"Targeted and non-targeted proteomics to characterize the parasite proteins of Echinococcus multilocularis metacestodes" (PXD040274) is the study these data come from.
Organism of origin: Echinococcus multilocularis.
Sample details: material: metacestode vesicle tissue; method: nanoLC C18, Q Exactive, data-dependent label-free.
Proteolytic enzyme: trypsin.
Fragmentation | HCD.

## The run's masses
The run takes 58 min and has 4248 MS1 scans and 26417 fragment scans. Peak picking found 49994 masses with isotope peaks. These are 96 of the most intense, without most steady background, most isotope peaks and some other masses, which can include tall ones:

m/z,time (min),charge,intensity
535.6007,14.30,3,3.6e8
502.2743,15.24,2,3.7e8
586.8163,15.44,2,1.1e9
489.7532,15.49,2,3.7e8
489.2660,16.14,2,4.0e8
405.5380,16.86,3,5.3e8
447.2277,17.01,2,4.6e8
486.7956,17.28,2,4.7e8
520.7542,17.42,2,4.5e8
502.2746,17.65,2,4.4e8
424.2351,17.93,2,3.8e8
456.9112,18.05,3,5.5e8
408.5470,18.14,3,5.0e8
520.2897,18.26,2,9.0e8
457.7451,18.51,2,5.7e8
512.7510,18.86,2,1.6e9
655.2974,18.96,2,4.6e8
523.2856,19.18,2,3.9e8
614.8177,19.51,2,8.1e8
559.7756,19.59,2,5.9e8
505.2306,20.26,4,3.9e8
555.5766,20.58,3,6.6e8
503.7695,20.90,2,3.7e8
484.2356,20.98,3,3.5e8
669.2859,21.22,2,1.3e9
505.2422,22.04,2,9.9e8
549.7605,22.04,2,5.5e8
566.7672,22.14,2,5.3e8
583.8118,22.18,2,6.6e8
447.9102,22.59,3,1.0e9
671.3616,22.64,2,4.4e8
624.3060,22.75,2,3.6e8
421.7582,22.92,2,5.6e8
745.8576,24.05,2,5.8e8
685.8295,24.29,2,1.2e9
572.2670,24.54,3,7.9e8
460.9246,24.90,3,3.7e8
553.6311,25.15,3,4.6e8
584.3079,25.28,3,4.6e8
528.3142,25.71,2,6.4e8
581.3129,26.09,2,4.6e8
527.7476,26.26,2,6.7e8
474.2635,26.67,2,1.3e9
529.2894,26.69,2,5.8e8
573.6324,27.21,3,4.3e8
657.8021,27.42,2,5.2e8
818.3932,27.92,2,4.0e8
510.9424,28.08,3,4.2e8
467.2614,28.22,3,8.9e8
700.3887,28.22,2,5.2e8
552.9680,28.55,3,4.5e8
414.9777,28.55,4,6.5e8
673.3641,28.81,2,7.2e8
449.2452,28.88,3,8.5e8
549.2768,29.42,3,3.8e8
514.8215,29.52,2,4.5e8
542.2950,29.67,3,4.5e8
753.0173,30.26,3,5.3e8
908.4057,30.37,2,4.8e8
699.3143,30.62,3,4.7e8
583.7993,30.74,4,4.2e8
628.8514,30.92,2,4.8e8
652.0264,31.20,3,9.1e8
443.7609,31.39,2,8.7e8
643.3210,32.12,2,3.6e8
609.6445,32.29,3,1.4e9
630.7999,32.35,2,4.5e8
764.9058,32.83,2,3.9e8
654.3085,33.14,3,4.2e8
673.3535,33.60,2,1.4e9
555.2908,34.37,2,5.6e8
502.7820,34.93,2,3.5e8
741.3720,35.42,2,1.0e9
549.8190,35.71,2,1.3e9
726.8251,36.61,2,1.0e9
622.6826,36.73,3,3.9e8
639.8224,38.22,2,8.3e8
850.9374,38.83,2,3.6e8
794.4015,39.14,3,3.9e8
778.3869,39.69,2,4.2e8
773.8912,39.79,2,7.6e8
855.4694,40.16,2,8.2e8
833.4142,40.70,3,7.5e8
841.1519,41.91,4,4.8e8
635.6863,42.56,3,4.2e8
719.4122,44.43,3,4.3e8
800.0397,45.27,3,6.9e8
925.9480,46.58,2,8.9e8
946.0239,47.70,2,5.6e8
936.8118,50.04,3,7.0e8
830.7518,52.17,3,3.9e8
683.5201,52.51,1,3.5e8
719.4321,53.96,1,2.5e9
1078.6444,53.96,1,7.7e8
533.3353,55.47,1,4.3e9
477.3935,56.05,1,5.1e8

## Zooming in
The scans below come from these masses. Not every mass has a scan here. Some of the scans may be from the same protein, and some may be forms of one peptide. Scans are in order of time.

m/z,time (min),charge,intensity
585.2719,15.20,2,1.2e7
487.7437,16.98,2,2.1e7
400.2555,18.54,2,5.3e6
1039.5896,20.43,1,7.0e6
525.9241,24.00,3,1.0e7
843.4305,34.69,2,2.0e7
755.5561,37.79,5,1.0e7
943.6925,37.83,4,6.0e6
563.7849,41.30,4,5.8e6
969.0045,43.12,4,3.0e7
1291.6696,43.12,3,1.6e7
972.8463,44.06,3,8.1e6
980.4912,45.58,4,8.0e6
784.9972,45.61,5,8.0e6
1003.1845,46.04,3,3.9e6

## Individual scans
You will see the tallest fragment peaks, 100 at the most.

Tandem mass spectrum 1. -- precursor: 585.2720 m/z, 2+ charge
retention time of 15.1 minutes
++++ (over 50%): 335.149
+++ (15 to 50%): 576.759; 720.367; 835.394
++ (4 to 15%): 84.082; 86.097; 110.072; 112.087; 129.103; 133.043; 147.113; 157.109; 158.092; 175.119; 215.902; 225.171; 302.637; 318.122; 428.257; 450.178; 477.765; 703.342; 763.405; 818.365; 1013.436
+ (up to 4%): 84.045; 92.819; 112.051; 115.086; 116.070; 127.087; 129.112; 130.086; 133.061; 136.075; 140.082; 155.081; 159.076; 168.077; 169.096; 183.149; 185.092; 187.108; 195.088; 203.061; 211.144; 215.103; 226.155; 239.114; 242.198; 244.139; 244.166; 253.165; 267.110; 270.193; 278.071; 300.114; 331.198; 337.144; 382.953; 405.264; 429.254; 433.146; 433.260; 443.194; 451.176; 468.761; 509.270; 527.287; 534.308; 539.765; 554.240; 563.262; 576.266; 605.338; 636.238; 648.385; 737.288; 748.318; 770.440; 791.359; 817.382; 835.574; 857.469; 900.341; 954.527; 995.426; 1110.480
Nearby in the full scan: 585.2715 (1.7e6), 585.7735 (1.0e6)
ID: RLYTADDC[+57.0215]R
Certainty: confident, 99%
Close rivals: nothing close
Identified fragments:
| m/z | ion |
|---|---|
| 86.097 | L/I immonium |
| 112.087 | R-NH3 immonium |
| 129.112 | a1 |
| 133.043 | C(cam) immonium |
| 136.075 | Y immonium |
| 157.109 | y1-H2O |
| 158.092 | y1-NH3 |
| 175.119 | y1 |
| 242.198 | a2 |
| 253.165 | b2-NH3 |
| 270.193 | b2 |
| 318.122 | y2-NH3 |
| 335.149 | y2 |
| 405.264 | a3 |
| 433.146 | y3-NH3 |
| 433.260 | b3 |
| 450.178 | y3 |
| 534.308 | b4 |
| 576.266 | precursor-H2O^2+ |
| 576.759 | precursor-NH3^2+ |
| 605.338 | b5 |
| 636.238 | y5 |
| 703.342 | b6-NH3 |
| 720.367 | b6 |
| 737.288 | y6 |
| 817.382 | b7-H2O |
| 818.365 | b7-NH3 |
| 835.394 | b7 |
| 995.426 | b8 |
| 1013.436 | y8 |
Apparently also in the isolation window: VDPSDKVPPSK, charge 2, m/z 584.82; its peaks: y1 147.113, b2 215.103, y3 331.198, y7 770.440, y8 857.469, y9 954.527

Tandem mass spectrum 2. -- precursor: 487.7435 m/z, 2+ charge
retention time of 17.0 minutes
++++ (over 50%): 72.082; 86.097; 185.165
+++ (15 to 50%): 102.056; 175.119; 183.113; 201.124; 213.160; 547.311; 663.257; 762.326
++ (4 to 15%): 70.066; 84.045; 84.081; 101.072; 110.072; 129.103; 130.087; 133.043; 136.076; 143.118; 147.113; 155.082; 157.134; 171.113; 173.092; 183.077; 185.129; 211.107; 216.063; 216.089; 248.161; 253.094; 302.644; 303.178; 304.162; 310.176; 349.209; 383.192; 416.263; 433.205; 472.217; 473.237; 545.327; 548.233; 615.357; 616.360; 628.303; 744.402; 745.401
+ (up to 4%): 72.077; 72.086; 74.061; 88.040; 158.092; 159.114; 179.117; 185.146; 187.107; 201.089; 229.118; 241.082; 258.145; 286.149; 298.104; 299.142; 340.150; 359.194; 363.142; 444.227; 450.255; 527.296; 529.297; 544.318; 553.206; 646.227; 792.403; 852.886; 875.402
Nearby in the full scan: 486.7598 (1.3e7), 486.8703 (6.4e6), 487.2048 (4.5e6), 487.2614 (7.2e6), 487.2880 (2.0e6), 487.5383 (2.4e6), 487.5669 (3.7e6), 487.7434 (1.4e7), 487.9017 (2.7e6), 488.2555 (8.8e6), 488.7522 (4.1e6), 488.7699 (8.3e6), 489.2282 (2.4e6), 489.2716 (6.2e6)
ID: VIVDDEER
Certainty: confident, 99%
Close rivals: nothing close
Identified fragments:
| m/z | ion |
|---|---|
| 72.082 | V immonium |
| 84.045 | E-H2O immonium |
| 86.097 | L/I immonium |
| 88.040 | D immonium |
| 102.056 | E immonium |
| 158.092 | y1-NH3 |
| 175.119 | y1 |
| 185.165 | a2 |
| 213.160 | b2 |
| 286.149 | y2-H2O |
| 304.162 | y2 |
| 433.205 | y3 |
| 548.233 | y4 |
| 646.227 | y5-NH3 |
| 663.257 | y5 |
| 762.326 | y6 |
| 875.402 | y7 |
Apparently also in the isolation window: EVEAQLQR, charge 2, m/z 486.76; its peaks: b2 229.118, y2 303.178, y3 416.263, y4 544.318, y5 615.357, y6 744.402

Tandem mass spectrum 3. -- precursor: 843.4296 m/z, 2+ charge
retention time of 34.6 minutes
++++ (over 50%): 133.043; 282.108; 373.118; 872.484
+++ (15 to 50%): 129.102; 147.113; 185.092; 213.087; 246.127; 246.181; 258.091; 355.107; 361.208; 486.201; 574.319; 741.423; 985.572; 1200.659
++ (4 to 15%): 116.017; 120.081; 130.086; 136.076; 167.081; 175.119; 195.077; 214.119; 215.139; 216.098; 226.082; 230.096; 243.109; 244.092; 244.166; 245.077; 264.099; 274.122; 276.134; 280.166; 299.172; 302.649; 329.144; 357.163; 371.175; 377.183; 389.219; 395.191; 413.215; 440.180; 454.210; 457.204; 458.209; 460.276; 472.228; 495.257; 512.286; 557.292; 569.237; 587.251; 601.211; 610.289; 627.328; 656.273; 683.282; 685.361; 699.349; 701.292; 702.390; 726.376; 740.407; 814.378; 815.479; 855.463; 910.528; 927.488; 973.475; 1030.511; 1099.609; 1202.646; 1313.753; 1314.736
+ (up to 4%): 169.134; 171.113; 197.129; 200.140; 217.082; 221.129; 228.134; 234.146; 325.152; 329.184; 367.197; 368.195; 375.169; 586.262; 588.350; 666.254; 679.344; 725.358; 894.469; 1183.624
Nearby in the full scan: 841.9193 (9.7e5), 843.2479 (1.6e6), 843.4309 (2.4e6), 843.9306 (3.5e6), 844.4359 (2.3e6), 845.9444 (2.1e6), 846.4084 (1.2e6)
ID: DPC[+57.0215]ITNIGLQNVDVK
Certainty: confident, 99%
Close rivals: nothing close
Identified fragments:
| m/z | ion |
|---|---|
| 129.102 | y1-H2O |
| 130.086 | y1-NH3 |
| 133.043 | C(cam) immonium |
| 147.113 | y1 |
| 171.113 | IG internal |
| 185.092 | a2 |
| 195.077 | b2-H2O |
| 197.129 | IT-H2O internal |
| 200.140 | NI-CO internal |
| 213.087 | b2 |
| 214.119 | NV internal |
| 215.139 | IT internal |
| 216.098 | TN internal |
| 228.134 | NI internal |
| 230.096 | PC[+57.0215]-CO internal |
| 243.109 | QN internal |
| 246.127 | C[+57.0215]I-CO internal |
| 246.181 | y2 |
| 258.091 | PC[+57.0215] internal |
| 274.122 | C[+57.0215]I internal |
| 299.172 | GLQ internal |
| 329.144 | NVD internal |
| 329.184 | ITN internal |
| 355.107 | b3-H2O |
| 361.208 | y3 |
| 371.175 | PC[+57.0215]I internal |
| 373.118 | b3 |
| 375.169 | C[+57.0215]IT internal |
| 413.215 | GLQN internal |
| 457.204 | QNVD internal |
| 458.209 | a4 |
| 460.276 | y4 |
| 486.201 | b4 |
| 557.292 | y5-NH3 |
| 569.237 | b5-H2O |
| 574.319 | y5 |
| 586.262 | PC[+57.0215]ITN internal |
| 587.251 | b5 |
| 683.282 | b6-H2O |
| 699.349 | PC[+57.0215]ITNI internal |
| 701.292 | b6 |
| 814.378 | b7 |
| 855.463 | y8-NH3 |
| 872.484 | y8 |
| 985.572 | y9 |
| 1099.609 | y10 |
| 1183.624 | y11-NH3 |
| 1200.659 | y11 |
| 1313.753 | y12 |

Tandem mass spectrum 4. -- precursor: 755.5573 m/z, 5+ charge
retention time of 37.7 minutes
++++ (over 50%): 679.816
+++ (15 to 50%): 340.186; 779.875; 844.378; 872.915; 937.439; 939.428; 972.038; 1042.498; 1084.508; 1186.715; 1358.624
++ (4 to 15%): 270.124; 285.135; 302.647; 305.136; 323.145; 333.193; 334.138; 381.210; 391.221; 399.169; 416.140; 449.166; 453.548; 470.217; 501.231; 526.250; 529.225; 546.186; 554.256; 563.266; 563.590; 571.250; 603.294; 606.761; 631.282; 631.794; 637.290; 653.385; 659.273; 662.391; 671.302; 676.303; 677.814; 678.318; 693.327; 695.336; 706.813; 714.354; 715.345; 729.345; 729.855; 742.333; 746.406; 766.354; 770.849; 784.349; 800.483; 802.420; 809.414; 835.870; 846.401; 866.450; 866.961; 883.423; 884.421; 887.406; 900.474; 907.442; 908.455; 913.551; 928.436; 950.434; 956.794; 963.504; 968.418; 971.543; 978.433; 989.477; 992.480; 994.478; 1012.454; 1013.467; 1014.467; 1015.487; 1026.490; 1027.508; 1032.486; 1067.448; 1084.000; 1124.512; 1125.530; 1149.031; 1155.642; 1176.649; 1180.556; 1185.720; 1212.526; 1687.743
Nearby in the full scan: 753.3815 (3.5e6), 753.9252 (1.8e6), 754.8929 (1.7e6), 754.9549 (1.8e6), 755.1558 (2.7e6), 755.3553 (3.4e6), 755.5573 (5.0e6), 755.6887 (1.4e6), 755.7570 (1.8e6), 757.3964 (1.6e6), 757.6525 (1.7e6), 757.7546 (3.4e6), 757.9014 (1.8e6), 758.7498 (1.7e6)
ID: FGEDNIEVFHSHFQPLEWTVPHRPDNTC[+57.0215]YAK via the M+3 peak
Certainty: confident, 98%
Close rivals: nothing close
Identified fragments:
| m/z | ion |
|---|---|
| 285.135 | FH internal |
| 334.138 | b3 |
| 340.186 | PLE internal |
| 381.210 | y3 |
| 391.221 | PHR internal |
| 416.140 | GEDN internal |
| 449.166 | b4 |
| 453.548 | y11^3+ |
| 546.186 | b5-NH3 |
| 554.256 | y9-NH3^2+ |
| 631.282 | y10^2+ |
| 659.273 | b6-NH3 |
| 671.302 | y11-NH3^2+ |
| 676.303 | b6 |
| 679.816 | y11^2+ |
| 695.336 | y17^3+ |
| 706.813 | b12^2+ |
| 729.345 | y12^2+ |
| 779.875 | y13^2+ |
| 835.870 | b14-NH3^2+ |
| 844.378 | b14^2+ |
| 872.915 | y14^2+ |
| 907.442 | y22^3+ |
| 928.436 | y15-H2O^2+ |
| 937.439 | y15^2+ |
| 968.418 | y8 |
| 989.477 | y24^3+ |
| 1032.486 | y25^3+ |
| 1042.498 | y17^2+ |
| 1124.512 | y9 |
| 1149.031 | b19-NH3^2+ |
| 1358.624 | y11 |
| 1687.743 | b14 |

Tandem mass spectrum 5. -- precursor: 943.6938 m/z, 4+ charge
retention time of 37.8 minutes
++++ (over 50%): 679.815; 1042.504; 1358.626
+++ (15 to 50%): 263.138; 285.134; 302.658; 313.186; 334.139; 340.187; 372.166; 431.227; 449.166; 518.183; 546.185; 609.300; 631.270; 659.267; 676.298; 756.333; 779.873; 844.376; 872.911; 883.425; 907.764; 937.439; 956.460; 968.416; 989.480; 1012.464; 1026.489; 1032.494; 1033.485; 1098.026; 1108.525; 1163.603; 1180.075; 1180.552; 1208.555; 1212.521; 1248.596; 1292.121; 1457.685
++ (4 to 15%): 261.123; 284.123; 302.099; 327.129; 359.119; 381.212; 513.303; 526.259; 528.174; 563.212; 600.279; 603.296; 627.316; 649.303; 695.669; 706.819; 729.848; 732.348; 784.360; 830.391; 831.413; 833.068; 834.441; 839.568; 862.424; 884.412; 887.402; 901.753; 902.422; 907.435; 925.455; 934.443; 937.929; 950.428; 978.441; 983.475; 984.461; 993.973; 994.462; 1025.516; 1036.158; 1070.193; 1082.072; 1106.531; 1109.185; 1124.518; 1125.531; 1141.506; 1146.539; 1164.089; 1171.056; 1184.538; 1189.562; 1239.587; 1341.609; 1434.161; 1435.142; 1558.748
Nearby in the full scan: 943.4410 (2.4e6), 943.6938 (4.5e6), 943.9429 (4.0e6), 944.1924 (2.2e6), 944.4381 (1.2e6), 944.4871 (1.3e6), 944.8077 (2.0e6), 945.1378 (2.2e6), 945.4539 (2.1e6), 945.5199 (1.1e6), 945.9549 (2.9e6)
ID: FGEDNIEVFHSHFQPLEWTVPHRPDNTC[+57.0215]YAK via the M+1 peak
Certainty: confident, 99%
Close rivals: nothing close
Identified fragments:
| m/z | ion |
|---|---|
| 285.134 | FH internal |
| 302.099 | GED internal |
| 327.129 | PDN internal |
| 334.139 | b3 |
| 340.187 | PLE internal |
| 359.119 | EDN internal |
| 372.166 | FHS internal |
| 381.212 | y3 |
| 449.166 | b4 |
| 546.185 | b5-NH3 |
| 563.212 | b5 |
| 603.296 | PHRPD internal |
| 627.316 | PLEWT internal |
| 659.267 | b6-NH3 |
| 676.298 | b6 |
| 679.815 | y11^2+ |
| 706.819 | b12^2+ |
| 756.333 | y6 |
| 779.873 | y13^2+ |
| 844.376 | b14^2+ |
| 872.911 | y14^2+ |
| 907.435 | y22^3+ |
| 907.764 | y22^3+ iso1 |
| 937.439 | y15^2+ |
| 956.460 | y23^3+ |
| 968.416 | y8 |
| 989.480 | y24^3+ |
| 993.973 | y16^2+ |
| 1032.494 | y25^3+ |
| 1033.485 | y17-H2O^2+ |
| 1042.504 | y17^2+ |
| 1070.193 | y26^3+ |
| 1098.026 | y18-NH3^2+ |
| 1106.531 | y18^2+ |
| 1124.518 | y9 |
| 1125.531 | y9 iso1 |
| 1146.539 | y28^3+ |
| 1171.056 | y19-H2O^2+ |
| 1180.075 | y19^2+ |
| 1189.562 | y29^3+ |
| 1208.555 | y30^3+ |
| 1239.587 | y20-H2O^2+ |
| 1248.596 | y20^2+ |
| 1292.121 | y21^2+ |
| 1341.609 | y11-NH3 |
| 1358.626 | y11 |
| 1434.161 | y23^2+ |
| 1457.685 | y12 |
| 1558.748 | y13 |

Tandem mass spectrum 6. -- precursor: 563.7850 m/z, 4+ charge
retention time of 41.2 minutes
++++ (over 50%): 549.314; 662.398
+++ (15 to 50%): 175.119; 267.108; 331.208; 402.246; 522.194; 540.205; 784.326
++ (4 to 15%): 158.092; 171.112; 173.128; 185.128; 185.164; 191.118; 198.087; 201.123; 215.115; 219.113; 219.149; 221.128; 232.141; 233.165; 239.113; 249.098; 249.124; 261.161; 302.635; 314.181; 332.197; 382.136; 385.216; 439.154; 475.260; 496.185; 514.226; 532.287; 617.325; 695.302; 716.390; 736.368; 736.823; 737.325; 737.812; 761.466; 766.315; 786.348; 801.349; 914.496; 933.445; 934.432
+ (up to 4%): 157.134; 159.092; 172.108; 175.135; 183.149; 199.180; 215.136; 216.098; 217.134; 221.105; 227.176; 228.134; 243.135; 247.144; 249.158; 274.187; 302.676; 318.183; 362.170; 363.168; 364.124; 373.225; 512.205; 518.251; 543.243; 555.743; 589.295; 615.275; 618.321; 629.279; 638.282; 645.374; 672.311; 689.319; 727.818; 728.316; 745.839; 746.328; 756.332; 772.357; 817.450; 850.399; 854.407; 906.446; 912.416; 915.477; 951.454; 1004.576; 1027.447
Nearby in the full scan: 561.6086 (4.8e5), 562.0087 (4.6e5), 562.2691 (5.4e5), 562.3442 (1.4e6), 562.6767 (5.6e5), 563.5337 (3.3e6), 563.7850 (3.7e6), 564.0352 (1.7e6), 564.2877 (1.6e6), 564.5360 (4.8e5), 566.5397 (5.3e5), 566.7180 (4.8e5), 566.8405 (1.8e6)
ID: HEDGTPFKDTFNTVLFAVGR via the M+1 peak
Certainty: confident, 99%
Close rivals: nothing close
Identified fragments:
| m/z | ion |
|---|---|
| 158.092 | y1-NH3 |
| 171.112 | AV internal |
| 173.128 | TV-CO internal |
| 175.119 | y1 |
| 191.118 | FA-CO internal |
| 198.087 | NT-H2O internal |
| 201.123 | TV internal |
| 215.115 | y2-NH3 |
| 216.098 | NT internal |
| 219.113 | FA internal |
| 221.128 | TF-CO internal |
| 228.134 | AVG internal |
| 232.141 | y2 |
| 233.165 | LF-CO internal |
| 239.113 | a2 |
| 249.098 | b2-H2O |
| 249.124 | TF internal |
| 261.161 | LF internal |
| 267.108 | b2 |
| 314.181 | y3-NH3 |
| 318.183 | FAV internal |
| 331.208 | y3 |
| 332.197 | LFA internal |
| 363.168 | TFN internal |
| 364.124 | b3-H2O |
| 373.225 | PFK internal |
| 382.136 | b3 |
| 385.216 | y4-NH3 |
| 402.246 | y4 |
| 439.154 | b4 |
| 514.226 | b9^2+ |
| 522.194 | b5-H2O |
| 532.287 | y5-NH3 |
| 540.205 | b5 |
| 549.314 | y5 |
| 555.743 | b10-H2O^2+ |
| 589.295 | PFKDT internal |
| 629.279 | b11-H2O^2+ |
| 638.282 | b11^2+ |
| 645.374 | y6-NH3 |
| 662.398 | y6 |
| 695.302 | b12^2+ |
| 736.368 | PFKDTF internal |
| 736.823 | b13-H2O^2+ |
| 737.325 | b13-NH3^2+ |
| 745.839 | b13^2+ |
| 756.332 | a7 |
| 761.466 | y7 |
| 766.315 | b7-H2O |
| 784.326 | b7 |
| 912.416 | b8 |
| 1027.447 | b9 |

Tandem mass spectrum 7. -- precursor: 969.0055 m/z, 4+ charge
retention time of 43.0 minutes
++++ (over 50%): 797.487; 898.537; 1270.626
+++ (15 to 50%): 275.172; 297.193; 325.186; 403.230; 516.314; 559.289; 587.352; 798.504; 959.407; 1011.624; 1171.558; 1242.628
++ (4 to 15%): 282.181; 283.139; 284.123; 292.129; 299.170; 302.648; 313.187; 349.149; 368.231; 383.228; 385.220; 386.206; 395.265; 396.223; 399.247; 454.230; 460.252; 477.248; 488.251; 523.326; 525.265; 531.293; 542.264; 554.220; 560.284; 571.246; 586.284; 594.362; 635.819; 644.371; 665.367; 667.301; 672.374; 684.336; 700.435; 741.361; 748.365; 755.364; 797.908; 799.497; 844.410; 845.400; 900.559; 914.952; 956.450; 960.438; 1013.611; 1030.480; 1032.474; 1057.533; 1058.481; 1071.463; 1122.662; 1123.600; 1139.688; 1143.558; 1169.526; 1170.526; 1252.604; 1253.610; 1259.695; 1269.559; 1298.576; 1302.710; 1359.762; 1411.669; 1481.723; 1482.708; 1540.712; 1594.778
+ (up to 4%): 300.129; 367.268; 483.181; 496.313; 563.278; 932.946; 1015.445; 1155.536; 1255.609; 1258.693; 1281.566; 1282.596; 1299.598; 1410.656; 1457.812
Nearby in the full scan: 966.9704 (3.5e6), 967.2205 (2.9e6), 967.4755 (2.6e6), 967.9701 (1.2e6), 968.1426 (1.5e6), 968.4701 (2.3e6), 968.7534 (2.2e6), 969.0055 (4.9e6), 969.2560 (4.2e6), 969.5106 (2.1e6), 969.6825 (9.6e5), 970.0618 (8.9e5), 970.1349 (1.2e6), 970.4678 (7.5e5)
ID: VIVDDEERTNVPNIYAIGDVNNAGYQLTPLAIQAGK via the M+2 peak
Certainty: probable, 95%
Close rivals: nothing close
Identified fragments:
| m/z | ion |
|---|---|
| 275.172 | y3 |
| 282.181 | PLA internal |
| 292.129 | YQ internal |
| 300.129 | NNA internal |
| 313.187 | AIQ internal |
| 325.186 | PNI internal |
| 349.149 | GYQ internal |
| 383.228 | TPLA internal |
| 385.220 | y4-H2O |
| 386.206 | y4-NH3 |
| 395.265 | PLAI internal |
| 399.247 | y8^2+ |
| 403.230 | y4 |
| 488.251 | PNIY internal |
| 516.314 | y5 |
| 523.326 | PLAIQ internal |
| 559.289 | PNIYA internal |
| 586.284 | b10^2+ |
| 587.352 | y6 |
| 594.362 | PLAIQA internal |
| 635.819 | b11^2+ |
| 672.374 | PNIYAI internal |
| 684.336 | b12^2+ |
| 700.435 | y7 |
| 741.361 | b13^2+ |
| 797.487 | y8 |
| 797.908 | b14^2+ |
| 898.537 | y9 |
| 914.952 | b16^2+ |
| 1011.624 | y10 |
| 1122.662 | y11-NH3 |
| 1139.688 | y11 |
| 1143.558 | a10 |
| 1171.558 | b10 |
| 1242.628 | a11 |
| 1252.604 | b11-H2O |
| 1253.610 | b11-NH3 |
| 1270.626 | b11 |
| 1359.762 | y13 |
| 1481.723 | b13 |

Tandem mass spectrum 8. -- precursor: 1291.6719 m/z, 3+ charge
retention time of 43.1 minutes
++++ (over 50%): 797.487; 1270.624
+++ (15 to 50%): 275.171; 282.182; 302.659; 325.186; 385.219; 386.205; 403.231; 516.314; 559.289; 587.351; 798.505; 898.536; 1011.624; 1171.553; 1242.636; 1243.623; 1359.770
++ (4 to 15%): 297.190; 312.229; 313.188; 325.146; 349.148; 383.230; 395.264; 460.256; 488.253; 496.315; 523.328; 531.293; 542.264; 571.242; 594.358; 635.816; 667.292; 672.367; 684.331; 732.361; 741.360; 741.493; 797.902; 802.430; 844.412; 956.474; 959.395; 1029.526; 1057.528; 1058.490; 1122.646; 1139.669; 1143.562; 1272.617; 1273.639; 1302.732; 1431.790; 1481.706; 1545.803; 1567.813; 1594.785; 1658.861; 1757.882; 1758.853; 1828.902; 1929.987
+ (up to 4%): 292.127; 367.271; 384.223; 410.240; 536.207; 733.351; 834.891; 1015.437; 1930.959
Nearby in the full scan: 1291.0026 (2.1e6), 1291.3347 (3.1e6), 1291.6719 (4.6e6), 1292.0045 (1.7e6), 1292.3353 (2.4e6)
ID: VIVDDEERTNVPNIYAIGDVNNAGYQLTPLAIQAGK via the M+2 peak
Certainty: confident, 98%
Close rivals: nothing close
Identified fragments:
| m/z | ion |
|---|---|
| 275.171 | y3 |
| 282.182 | PLA internal |
| 292.127 | YQ internal |
| 312.229 | b3 |
| 313.188 | AIQ internal |
| 325.186 | PNI internal |
| 349.148 | GYQ internal |
| 383.230 | TPLA internal |
| 384.223 | AIQA internal |
| 385.219 | y4-H2O |
| 386.205 | y4-NH3 |
| 395.264 | PLAI internal |
| 403.231 | y4 |
| 488.253 | PNIY internal |
| 516.314 | y5 |
| 559.289 | PNIYA internal |
| 587.351 | y6 |
| 594.358 | PLAIQA internal |
| 635.816 | b11^2+ |
| 672.367 | PNIYAI internal |
| 684.331 | b12^2+ |
| 732.361 | b13-H2O^2+ |
| 741.360 | b13^2+ |
| 797.487 | y8 |
| 797.902 | b14^2+ |
| 898.536 | y9 |
| 956.474 | b8 |
| 1011.624 | y10 |
| 1029.526 | a9 |
| 1057.528 | b9 |
| 1122.646 | y11-NH3 |
| 1139.669 | y11 |
| 1143.562 | a10 |
| 1171.553 | b10 |
| 1242.636 | a11 |
| 1270.624 | b11 |
| 1302.732 | y12 |
| 1359.770 | y13 |
| 1481.706 | b13 |
| 1594.785 | b14 |
| 1658.861 | y16 |
| 1757.882 | b15 |
| 1828.902 | b16 |
| 1929.987 | y19 |

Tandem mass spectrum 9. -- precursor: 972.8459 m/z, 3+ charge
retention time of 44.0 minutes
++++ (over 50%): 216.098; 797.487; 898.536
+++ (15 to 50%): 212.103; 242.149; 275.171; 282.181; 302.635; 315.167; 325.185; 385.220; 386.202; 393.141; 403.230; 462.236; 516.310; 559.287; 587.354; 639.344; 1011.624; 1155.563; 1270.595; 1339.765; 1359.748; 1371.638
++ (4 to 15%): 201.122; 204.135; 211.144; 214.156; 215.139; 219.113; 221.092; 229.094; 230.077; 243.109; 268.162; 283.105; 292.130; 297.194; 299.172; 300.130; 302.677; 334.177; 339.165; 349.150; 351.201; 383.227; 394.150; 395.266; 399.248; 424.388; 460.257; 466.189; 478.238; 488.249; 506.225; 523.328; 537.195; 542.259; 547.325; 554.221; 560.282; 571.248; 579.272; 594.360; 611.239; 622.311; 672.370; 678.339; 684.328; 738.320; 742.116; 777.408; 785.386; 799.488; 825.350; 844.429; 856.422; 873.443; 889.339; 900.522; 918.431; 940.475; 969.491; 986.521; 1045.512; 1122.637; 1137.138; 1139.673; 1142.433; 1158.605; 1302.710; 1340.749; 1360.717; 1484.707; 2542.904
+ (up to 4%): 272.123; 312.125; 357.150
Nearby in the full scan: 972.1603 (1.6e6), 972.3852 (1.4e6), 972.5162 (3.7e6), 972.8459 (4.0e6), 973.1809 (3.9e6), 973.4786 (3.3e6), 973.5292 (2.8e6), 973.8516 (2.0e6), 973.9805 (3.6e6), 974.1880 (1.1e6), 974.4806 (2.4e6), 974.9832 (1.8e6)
ID: TNVPNIYAIGDVNNAGYQLTPLAIQAGK via the M+1 peak
Certainty: likely, 80%
Close rivals: TNVPNIYAIGDVN[+0.9840]NAGYQLTPLAIQAGK - unlikely, 10%; TNVPNIYAIGDVNN[+0.9840]AGYQLTPLAIQAGK - unlikely, 10%
Identified fragments, assuming the first:
| m/z | ion |
|---|---|
| 204.135 | y2 |
| 211.144 | PL internal |
| 212.103 | PN internal |
| 214.156 | QL-CO internal |
| 215.139 | LT internal |
| 216.098 | b2 |
| 221.092 | GY internal |
| 229.094 | NN internal |
| 242.149 | QL internal |
| 243.109 | NAG internal |
| 272.123 | GDV internal |
| 275.171 | y3 |
| 282.181 | PLA internal |
| 292.130 | YQ internal |
| 300.130 | NNA internal |
| 315.167 | b3 |
| 325.185 | PNI internal |
| 349.150 | GYQ internal |
| 357.150 | NNAG internal |
| 383.227 | TPLA internal |
| 385.220 | y4-H2O |
| 386.202 | y4-NH3 |
| 395.266 | PLAI internal |
| 399.248 | y8^2+ |
| 403.230 | y4 |
| 462.236 | NIYA internal |
| 488.249 | PNIY internal |
| 516.310 | y5 |
| 559.287 | PNIYA internal |
| 587.354 | y6 |
| 594.360 | PLAIQA internal |
| 622.311 | b6-NH3 |
| 639.344 | b6 |
| 672.370 | PNIYAI internal |
| 785.386 | b7-NH3 |
| 797.487 | y8 |
| 856.422 | b8-NH3 |
| 873.443 | b8 |
| 898.536 | y9 |
| 969.491 | b9-NH3 |
| 986.521 | b9 |
| 1011.624 | y10 |
| 1122.637 | y11-NH3 |
| 1139.673 | y11 |
| 1359.748 | y13 |

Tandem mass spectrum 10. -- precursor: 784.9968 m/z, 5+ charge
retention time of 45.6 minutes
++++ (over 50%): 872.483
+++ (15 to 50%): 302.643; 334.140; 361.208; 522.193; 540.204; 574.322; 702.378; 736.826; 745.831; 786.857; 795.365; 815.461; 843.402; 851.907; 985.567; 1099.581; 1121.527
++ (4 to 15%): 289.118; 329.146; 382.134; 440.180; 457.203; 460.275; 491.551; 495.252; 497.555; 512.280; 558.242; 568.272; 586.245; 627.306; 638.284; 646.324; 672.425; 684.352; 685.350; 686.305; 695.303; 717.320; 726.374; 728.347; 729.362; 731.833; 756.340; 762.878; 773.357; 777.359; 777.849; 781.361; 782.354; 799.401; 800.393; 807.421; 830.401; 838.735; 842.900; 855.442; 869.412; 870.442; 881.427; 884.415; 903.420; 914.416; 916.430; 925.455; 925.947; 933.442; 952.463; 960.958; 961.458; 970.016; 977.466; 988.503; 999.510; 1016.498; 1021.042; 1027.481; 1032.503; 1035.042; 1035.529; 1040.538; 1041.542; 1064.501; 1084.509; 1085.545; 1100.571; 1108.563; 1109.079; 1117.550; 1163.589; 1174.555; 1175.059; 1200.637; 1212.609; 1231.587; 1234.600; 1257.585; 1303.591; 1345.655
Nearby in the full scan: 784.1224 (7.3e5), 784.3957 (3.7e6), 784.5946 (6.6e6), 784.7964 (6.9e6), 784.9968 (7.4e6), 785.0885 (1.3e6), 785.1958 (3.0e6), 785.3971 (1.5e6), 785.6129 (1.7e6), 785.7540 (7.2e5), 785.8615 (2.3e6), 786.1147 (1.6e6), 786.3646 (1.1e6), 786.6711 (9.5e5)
ID: HEDGTPFKDTFNTVLFAVGRDPC[+57.0215]ITNIGLQNVDVK via the M+3 peak
Certainty: confident, 98%
Close rivals: nothing close
Identified fragments:
| m/z | ion |
|---|---|
| 329.146 | NVD internal |
| 361.208 | y3 |
| 382.134 | b3 |
| 457.203 | QNVD internal |
| 460.275 | y4 |
| 497.555 | b13^3+ |
| 522.193 | b5-H2O |
| 540.204 | b5 |
| 568.272 | b15^3+ |
| 574.322 | y5 |
| 638.284 | b11^2+ |
| 685.350 | y6-NH3 |
| 686.305 | b12-H2O^2+ |
| 695.303 | b12^2+ |
| 702.378 | y6 |
| 736.826 | b13-H2O^2+ |
| 745.831 | b13^2+ |
| 786.857 | b14-NH3^2+ |
| 795.365 | b14^2+ |
| 815.461 | y7 |
| 842.900 | b15-H2O^2+ |
| 843.402 | b15-H2O^2+ iso1 |
| 851.907 | b15^2+ |
| 872.483 | y8 |
| 916.430 | b16-H2O^2+ |
| 960.958 | b17^2+ |
| 961.458 | b17^2+ iso1 |
| 985.567 | y9 |
| 1035.042 | y19^2+ |
| 1099.581 | y20-H2O^2+ |
| 1174.555 | b21^2+ |
| 1175.059 | b21^2+ iso1 |

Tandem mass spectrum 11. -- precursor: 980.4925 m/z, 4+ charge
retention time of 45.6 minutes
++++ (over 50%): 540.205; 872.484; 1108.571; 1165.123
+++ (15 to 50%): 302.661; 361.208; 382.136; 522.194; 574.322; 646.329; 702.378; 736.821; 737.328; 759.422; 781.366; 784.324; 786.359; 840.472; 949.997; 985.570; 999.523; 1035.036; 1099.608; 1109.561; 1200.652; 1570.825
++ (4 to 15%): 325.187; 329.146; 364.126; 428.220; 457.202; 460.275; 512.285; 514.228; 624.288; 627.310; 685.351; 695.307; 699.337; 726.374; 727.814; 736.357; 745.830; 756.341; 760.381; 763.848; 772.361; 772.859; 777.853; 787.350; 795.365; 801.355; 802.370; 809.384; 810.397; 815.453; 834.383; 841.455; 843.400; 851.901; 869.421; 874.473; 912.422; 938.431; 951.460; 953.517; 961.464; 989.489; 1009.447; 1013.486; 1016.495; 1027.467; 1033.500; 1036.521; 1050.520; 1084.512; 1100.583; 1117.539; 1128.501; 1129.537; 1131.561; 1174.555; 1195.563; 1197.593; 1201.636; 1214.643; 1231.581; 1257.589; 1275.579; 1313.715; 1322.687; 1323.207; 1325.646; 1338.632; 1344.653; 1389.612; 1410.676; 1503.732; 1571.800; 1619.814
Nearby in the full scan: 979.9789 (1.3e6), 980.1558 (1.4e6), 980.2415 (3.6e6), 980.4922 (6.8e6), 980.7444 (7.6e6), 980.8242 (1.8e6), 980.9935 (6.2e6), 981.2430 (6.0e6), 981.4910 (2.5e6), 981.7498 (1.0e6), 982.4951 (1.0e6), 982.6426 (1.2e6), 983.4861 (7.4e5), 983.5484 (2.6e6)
ID: HEDGTPFKDTFNTVLFAVGRDPC[+57.0215]ITNIGLQNVDVK via the M+1 peak
Certainty: confident, 99%
Close rivals: nothing close
Identified fragments:
| m/z | ion |
|---|---|
| 329.146 | NVD internal |
| 361.208 | y3 |
| 364.126 | b3-H2O |
| 382.136 | b3 |
| 457.202 | QNVD internal |
| 460.275 | y4 |
| 514.228 | b9^2+ |
| 522.194 | b5-H2O |
| 540.205 | b5 |
| 574.322 | y5 |
| 685.351 | y6-NH3 |
| 695.307 | b12^2+ |
| 702.378 | y6 |
| 736.821 | b13-H2O^2+ |
| 737.328 | b13-NH3^2+ |
| 745.830 | b13^2+ |
| 784.324 | b7 |
| 786.359 | b14-H2O^2+ |
| 795.365 | b14^2+ |
| 815.453 | y7 |
| 843.400 | b15-NH3^2+ |
| 851.901 | b15^2+ |
| 872.484 | y8 |
| 912.422 | b8 |
| 949.997 | y17^2+ |
| 985.570 | y9 |
| 999.523 | y18^2+ |
| 1009.447 | b9-H2O |
| 1035.036 | y19^2+ |
| 1099.608 | y10 |
| 1108.571 | y20^2+ |
| 1128.501 | b10 |
| 1165.123 | y21^2+ |
| 1174.555 | b21^2+ |
| 1200.652 | y11 |
| 1214.643 | y22^2+ |
| 1275.579 | b11 |
| 1389.612 | b12 |
| 1570.825 | y14 |

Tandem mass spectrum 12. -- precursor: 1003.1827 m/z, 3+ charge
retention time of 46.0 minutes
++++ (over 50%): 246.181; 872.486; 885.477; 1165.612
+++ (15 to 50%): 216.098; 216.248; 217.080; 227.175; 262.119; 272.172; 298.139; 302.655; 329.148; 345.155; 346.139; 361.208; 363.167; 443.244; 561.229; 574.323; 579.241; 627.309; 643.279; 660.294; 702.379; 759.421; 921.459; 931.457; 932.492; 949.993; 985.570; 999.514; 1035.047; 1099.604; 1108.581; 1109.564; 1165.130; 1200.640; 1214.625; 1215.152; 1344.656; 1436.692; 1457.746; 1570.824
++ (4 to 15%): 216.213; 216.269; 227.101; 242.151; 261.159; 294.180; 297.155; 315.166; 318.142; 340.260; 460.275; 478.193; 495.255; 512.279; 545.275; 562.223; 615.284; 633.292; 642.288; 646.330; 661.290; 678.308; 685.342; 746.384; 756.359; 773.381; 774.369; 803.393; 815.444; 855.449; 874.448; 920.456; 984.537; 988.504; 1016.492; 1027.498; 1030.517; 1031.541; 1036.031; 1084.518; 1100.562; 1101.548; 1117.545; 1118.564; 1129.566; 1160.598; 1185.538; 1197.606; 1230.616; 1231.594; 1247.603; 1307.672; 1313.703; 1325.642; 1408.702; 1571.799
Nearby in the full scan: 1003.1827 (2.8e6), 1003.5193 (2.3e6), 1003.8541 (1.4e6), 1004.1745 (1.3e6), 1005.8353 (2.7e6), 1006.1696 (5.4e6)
ID: DTFNTVLFAVGRDPC[+57.0215]ITNIGLQNVDVK via the M+1 peak
Certainty: confident, 99%
Close rivals: nothing close
Identified fragments:
| m/z | ion |
|---|---|
| 216.098 | NT internal |
| 217.080 | b2 |
| 242.151 | LQ internal |
| 246.181 | y2 |
| 261.159 | LF internal |
| 262.119 | FN internal |
| 297.155 | NTV-H2O internal |
| 315.166 | NTV internal |
| 329.148 | NVD internal |
| 345.155 | TFN-H2O internal |
| 346.139 | b3-H2O |
| 361.208 | y3 |
| 363.167 | TFN internal |
| 443.244 | y4-NH3 |
| 460.275 | y4 |
| 478.193 | b4 |
| 561.229 | b5-H2O |
| 562.223 | b5-NH3 |
| 574.323 | y5 |
| 579.241 | b5 |
| 660.294 | b6-H2O |
| 661.290 | b6-NH3 |
| 678.308 | b6 |
| 685.342 | y6-NH3 |
| 702.379 | y6 |
| 773.381 | b7-H2O |
| 774.369 | b7-NH3 |
| 855.449 | y8-NH3 |
| 872.486 | y8 |
| 920.456 | b8-H2O |
| 921.459 | b8-H2O iso1 |
| 949.993 | y17^2+ |
| 985.570 | y9 |
| 999.514 | y18^2+ |
| 1035.047 | y19^2+ |
| 1099.604 | y10 |
| 1108.581 | b10 |
| 1165.130 | y21^2+ |
| 1200.640 | y11 |
| 1313.703 | y24-NH3^2+ |
| 1570.824 | y14 |

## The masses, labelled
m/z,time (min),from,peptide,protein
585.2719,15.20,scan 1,RLYTADDC[+57.0215]R,thioredoxin-disulfide reductase (NADPH) (A0A087W1F1)
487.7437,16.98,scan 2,VIVDDEER,thioredoxin-disulfide reductase (NADPH) (A0A087W1F1)
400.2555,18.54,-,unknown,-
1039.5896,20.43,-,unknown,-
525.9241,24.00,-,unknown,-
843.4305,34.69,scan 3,DPC[+57.0215]ITNIGLQNVDVK,thioredoxin-disulfide reductase (NADPH) (A0A087W1F1)
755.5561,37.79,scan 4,FGEDNIEVFHSHFQPLEWTVPHRPDNTC[+57.0215]YAK via the M+3 peak,thioredoxin-disulfide reductase (NADPH) (A0A087W1F1)
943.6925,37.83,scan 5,FGEDNIEVFHSHFQPLEWTVPHRPDNTC[+57.0215]YAK via the M+1 peak,thioredoxin-disulfide reductase (NADPH) (A0A087W1F1)
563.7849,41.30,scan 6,HEDGTPFKDTFNTVLFAVGR via the M+1 peak,thioredoxin-disulfide reductase (NADPH) (A0A087W1F1)
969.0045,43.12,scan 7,VIVDDEERTNVPNIYAIGDVNNAGYQLTPLAIQAGK via the M+2 peak,thioredoxin-disulfide reductase (NADPH) (A0A087W1F1)
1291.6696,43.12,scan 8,VIVDDEERTNVPNIYAIGDVNNAGYQLTPLAIQAGK via the M+2 peak,thioredoxin-disulfide reductase (NADPH) (A0A087W1F1)
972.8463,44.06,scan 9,TNVPNIYAIGDVNNAGYQLTPLAIQAGK via the M+1 peak (uncertain),thioredoxin-disulfide reductase (NADPH) (A0A087W1F1)
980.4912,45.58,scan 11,HEDGTPFKDTFNTVLFAVGRDPC[+57.0215]ITNIGLQNVDVK via the M+1 peak,thioredoxin-disulfide reductase (NADPH) (A0A087W1F1)
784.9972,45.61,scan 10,HEDGTPFKDTFNTVLFAVGRDPC[+57.0215]ITNIGLQNVDVK via the M+3 peak,thioredoxin-disulfide reductase (NADPH) (A0A087W1F1)
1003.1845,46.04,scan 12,DTFNTVLFAVGRDPC[+57.0215]ITNIGLQNVDVK via the M+1 peak,thioredoxin-disulfide reductase (NADPH) (A0A087W1F1)

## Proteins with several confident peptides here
- Scans 1, 2, 3, 4, 5, 6, 7, 8, 9, 10, 11 and 12: 9 peptides of thioredoxin-disulfide reductase (NADPH) (EmuJ_000222300, A0A087W1F1). These scans cover residues 337-371, 377-412, 417-425 and 455-485 of its 558 residues.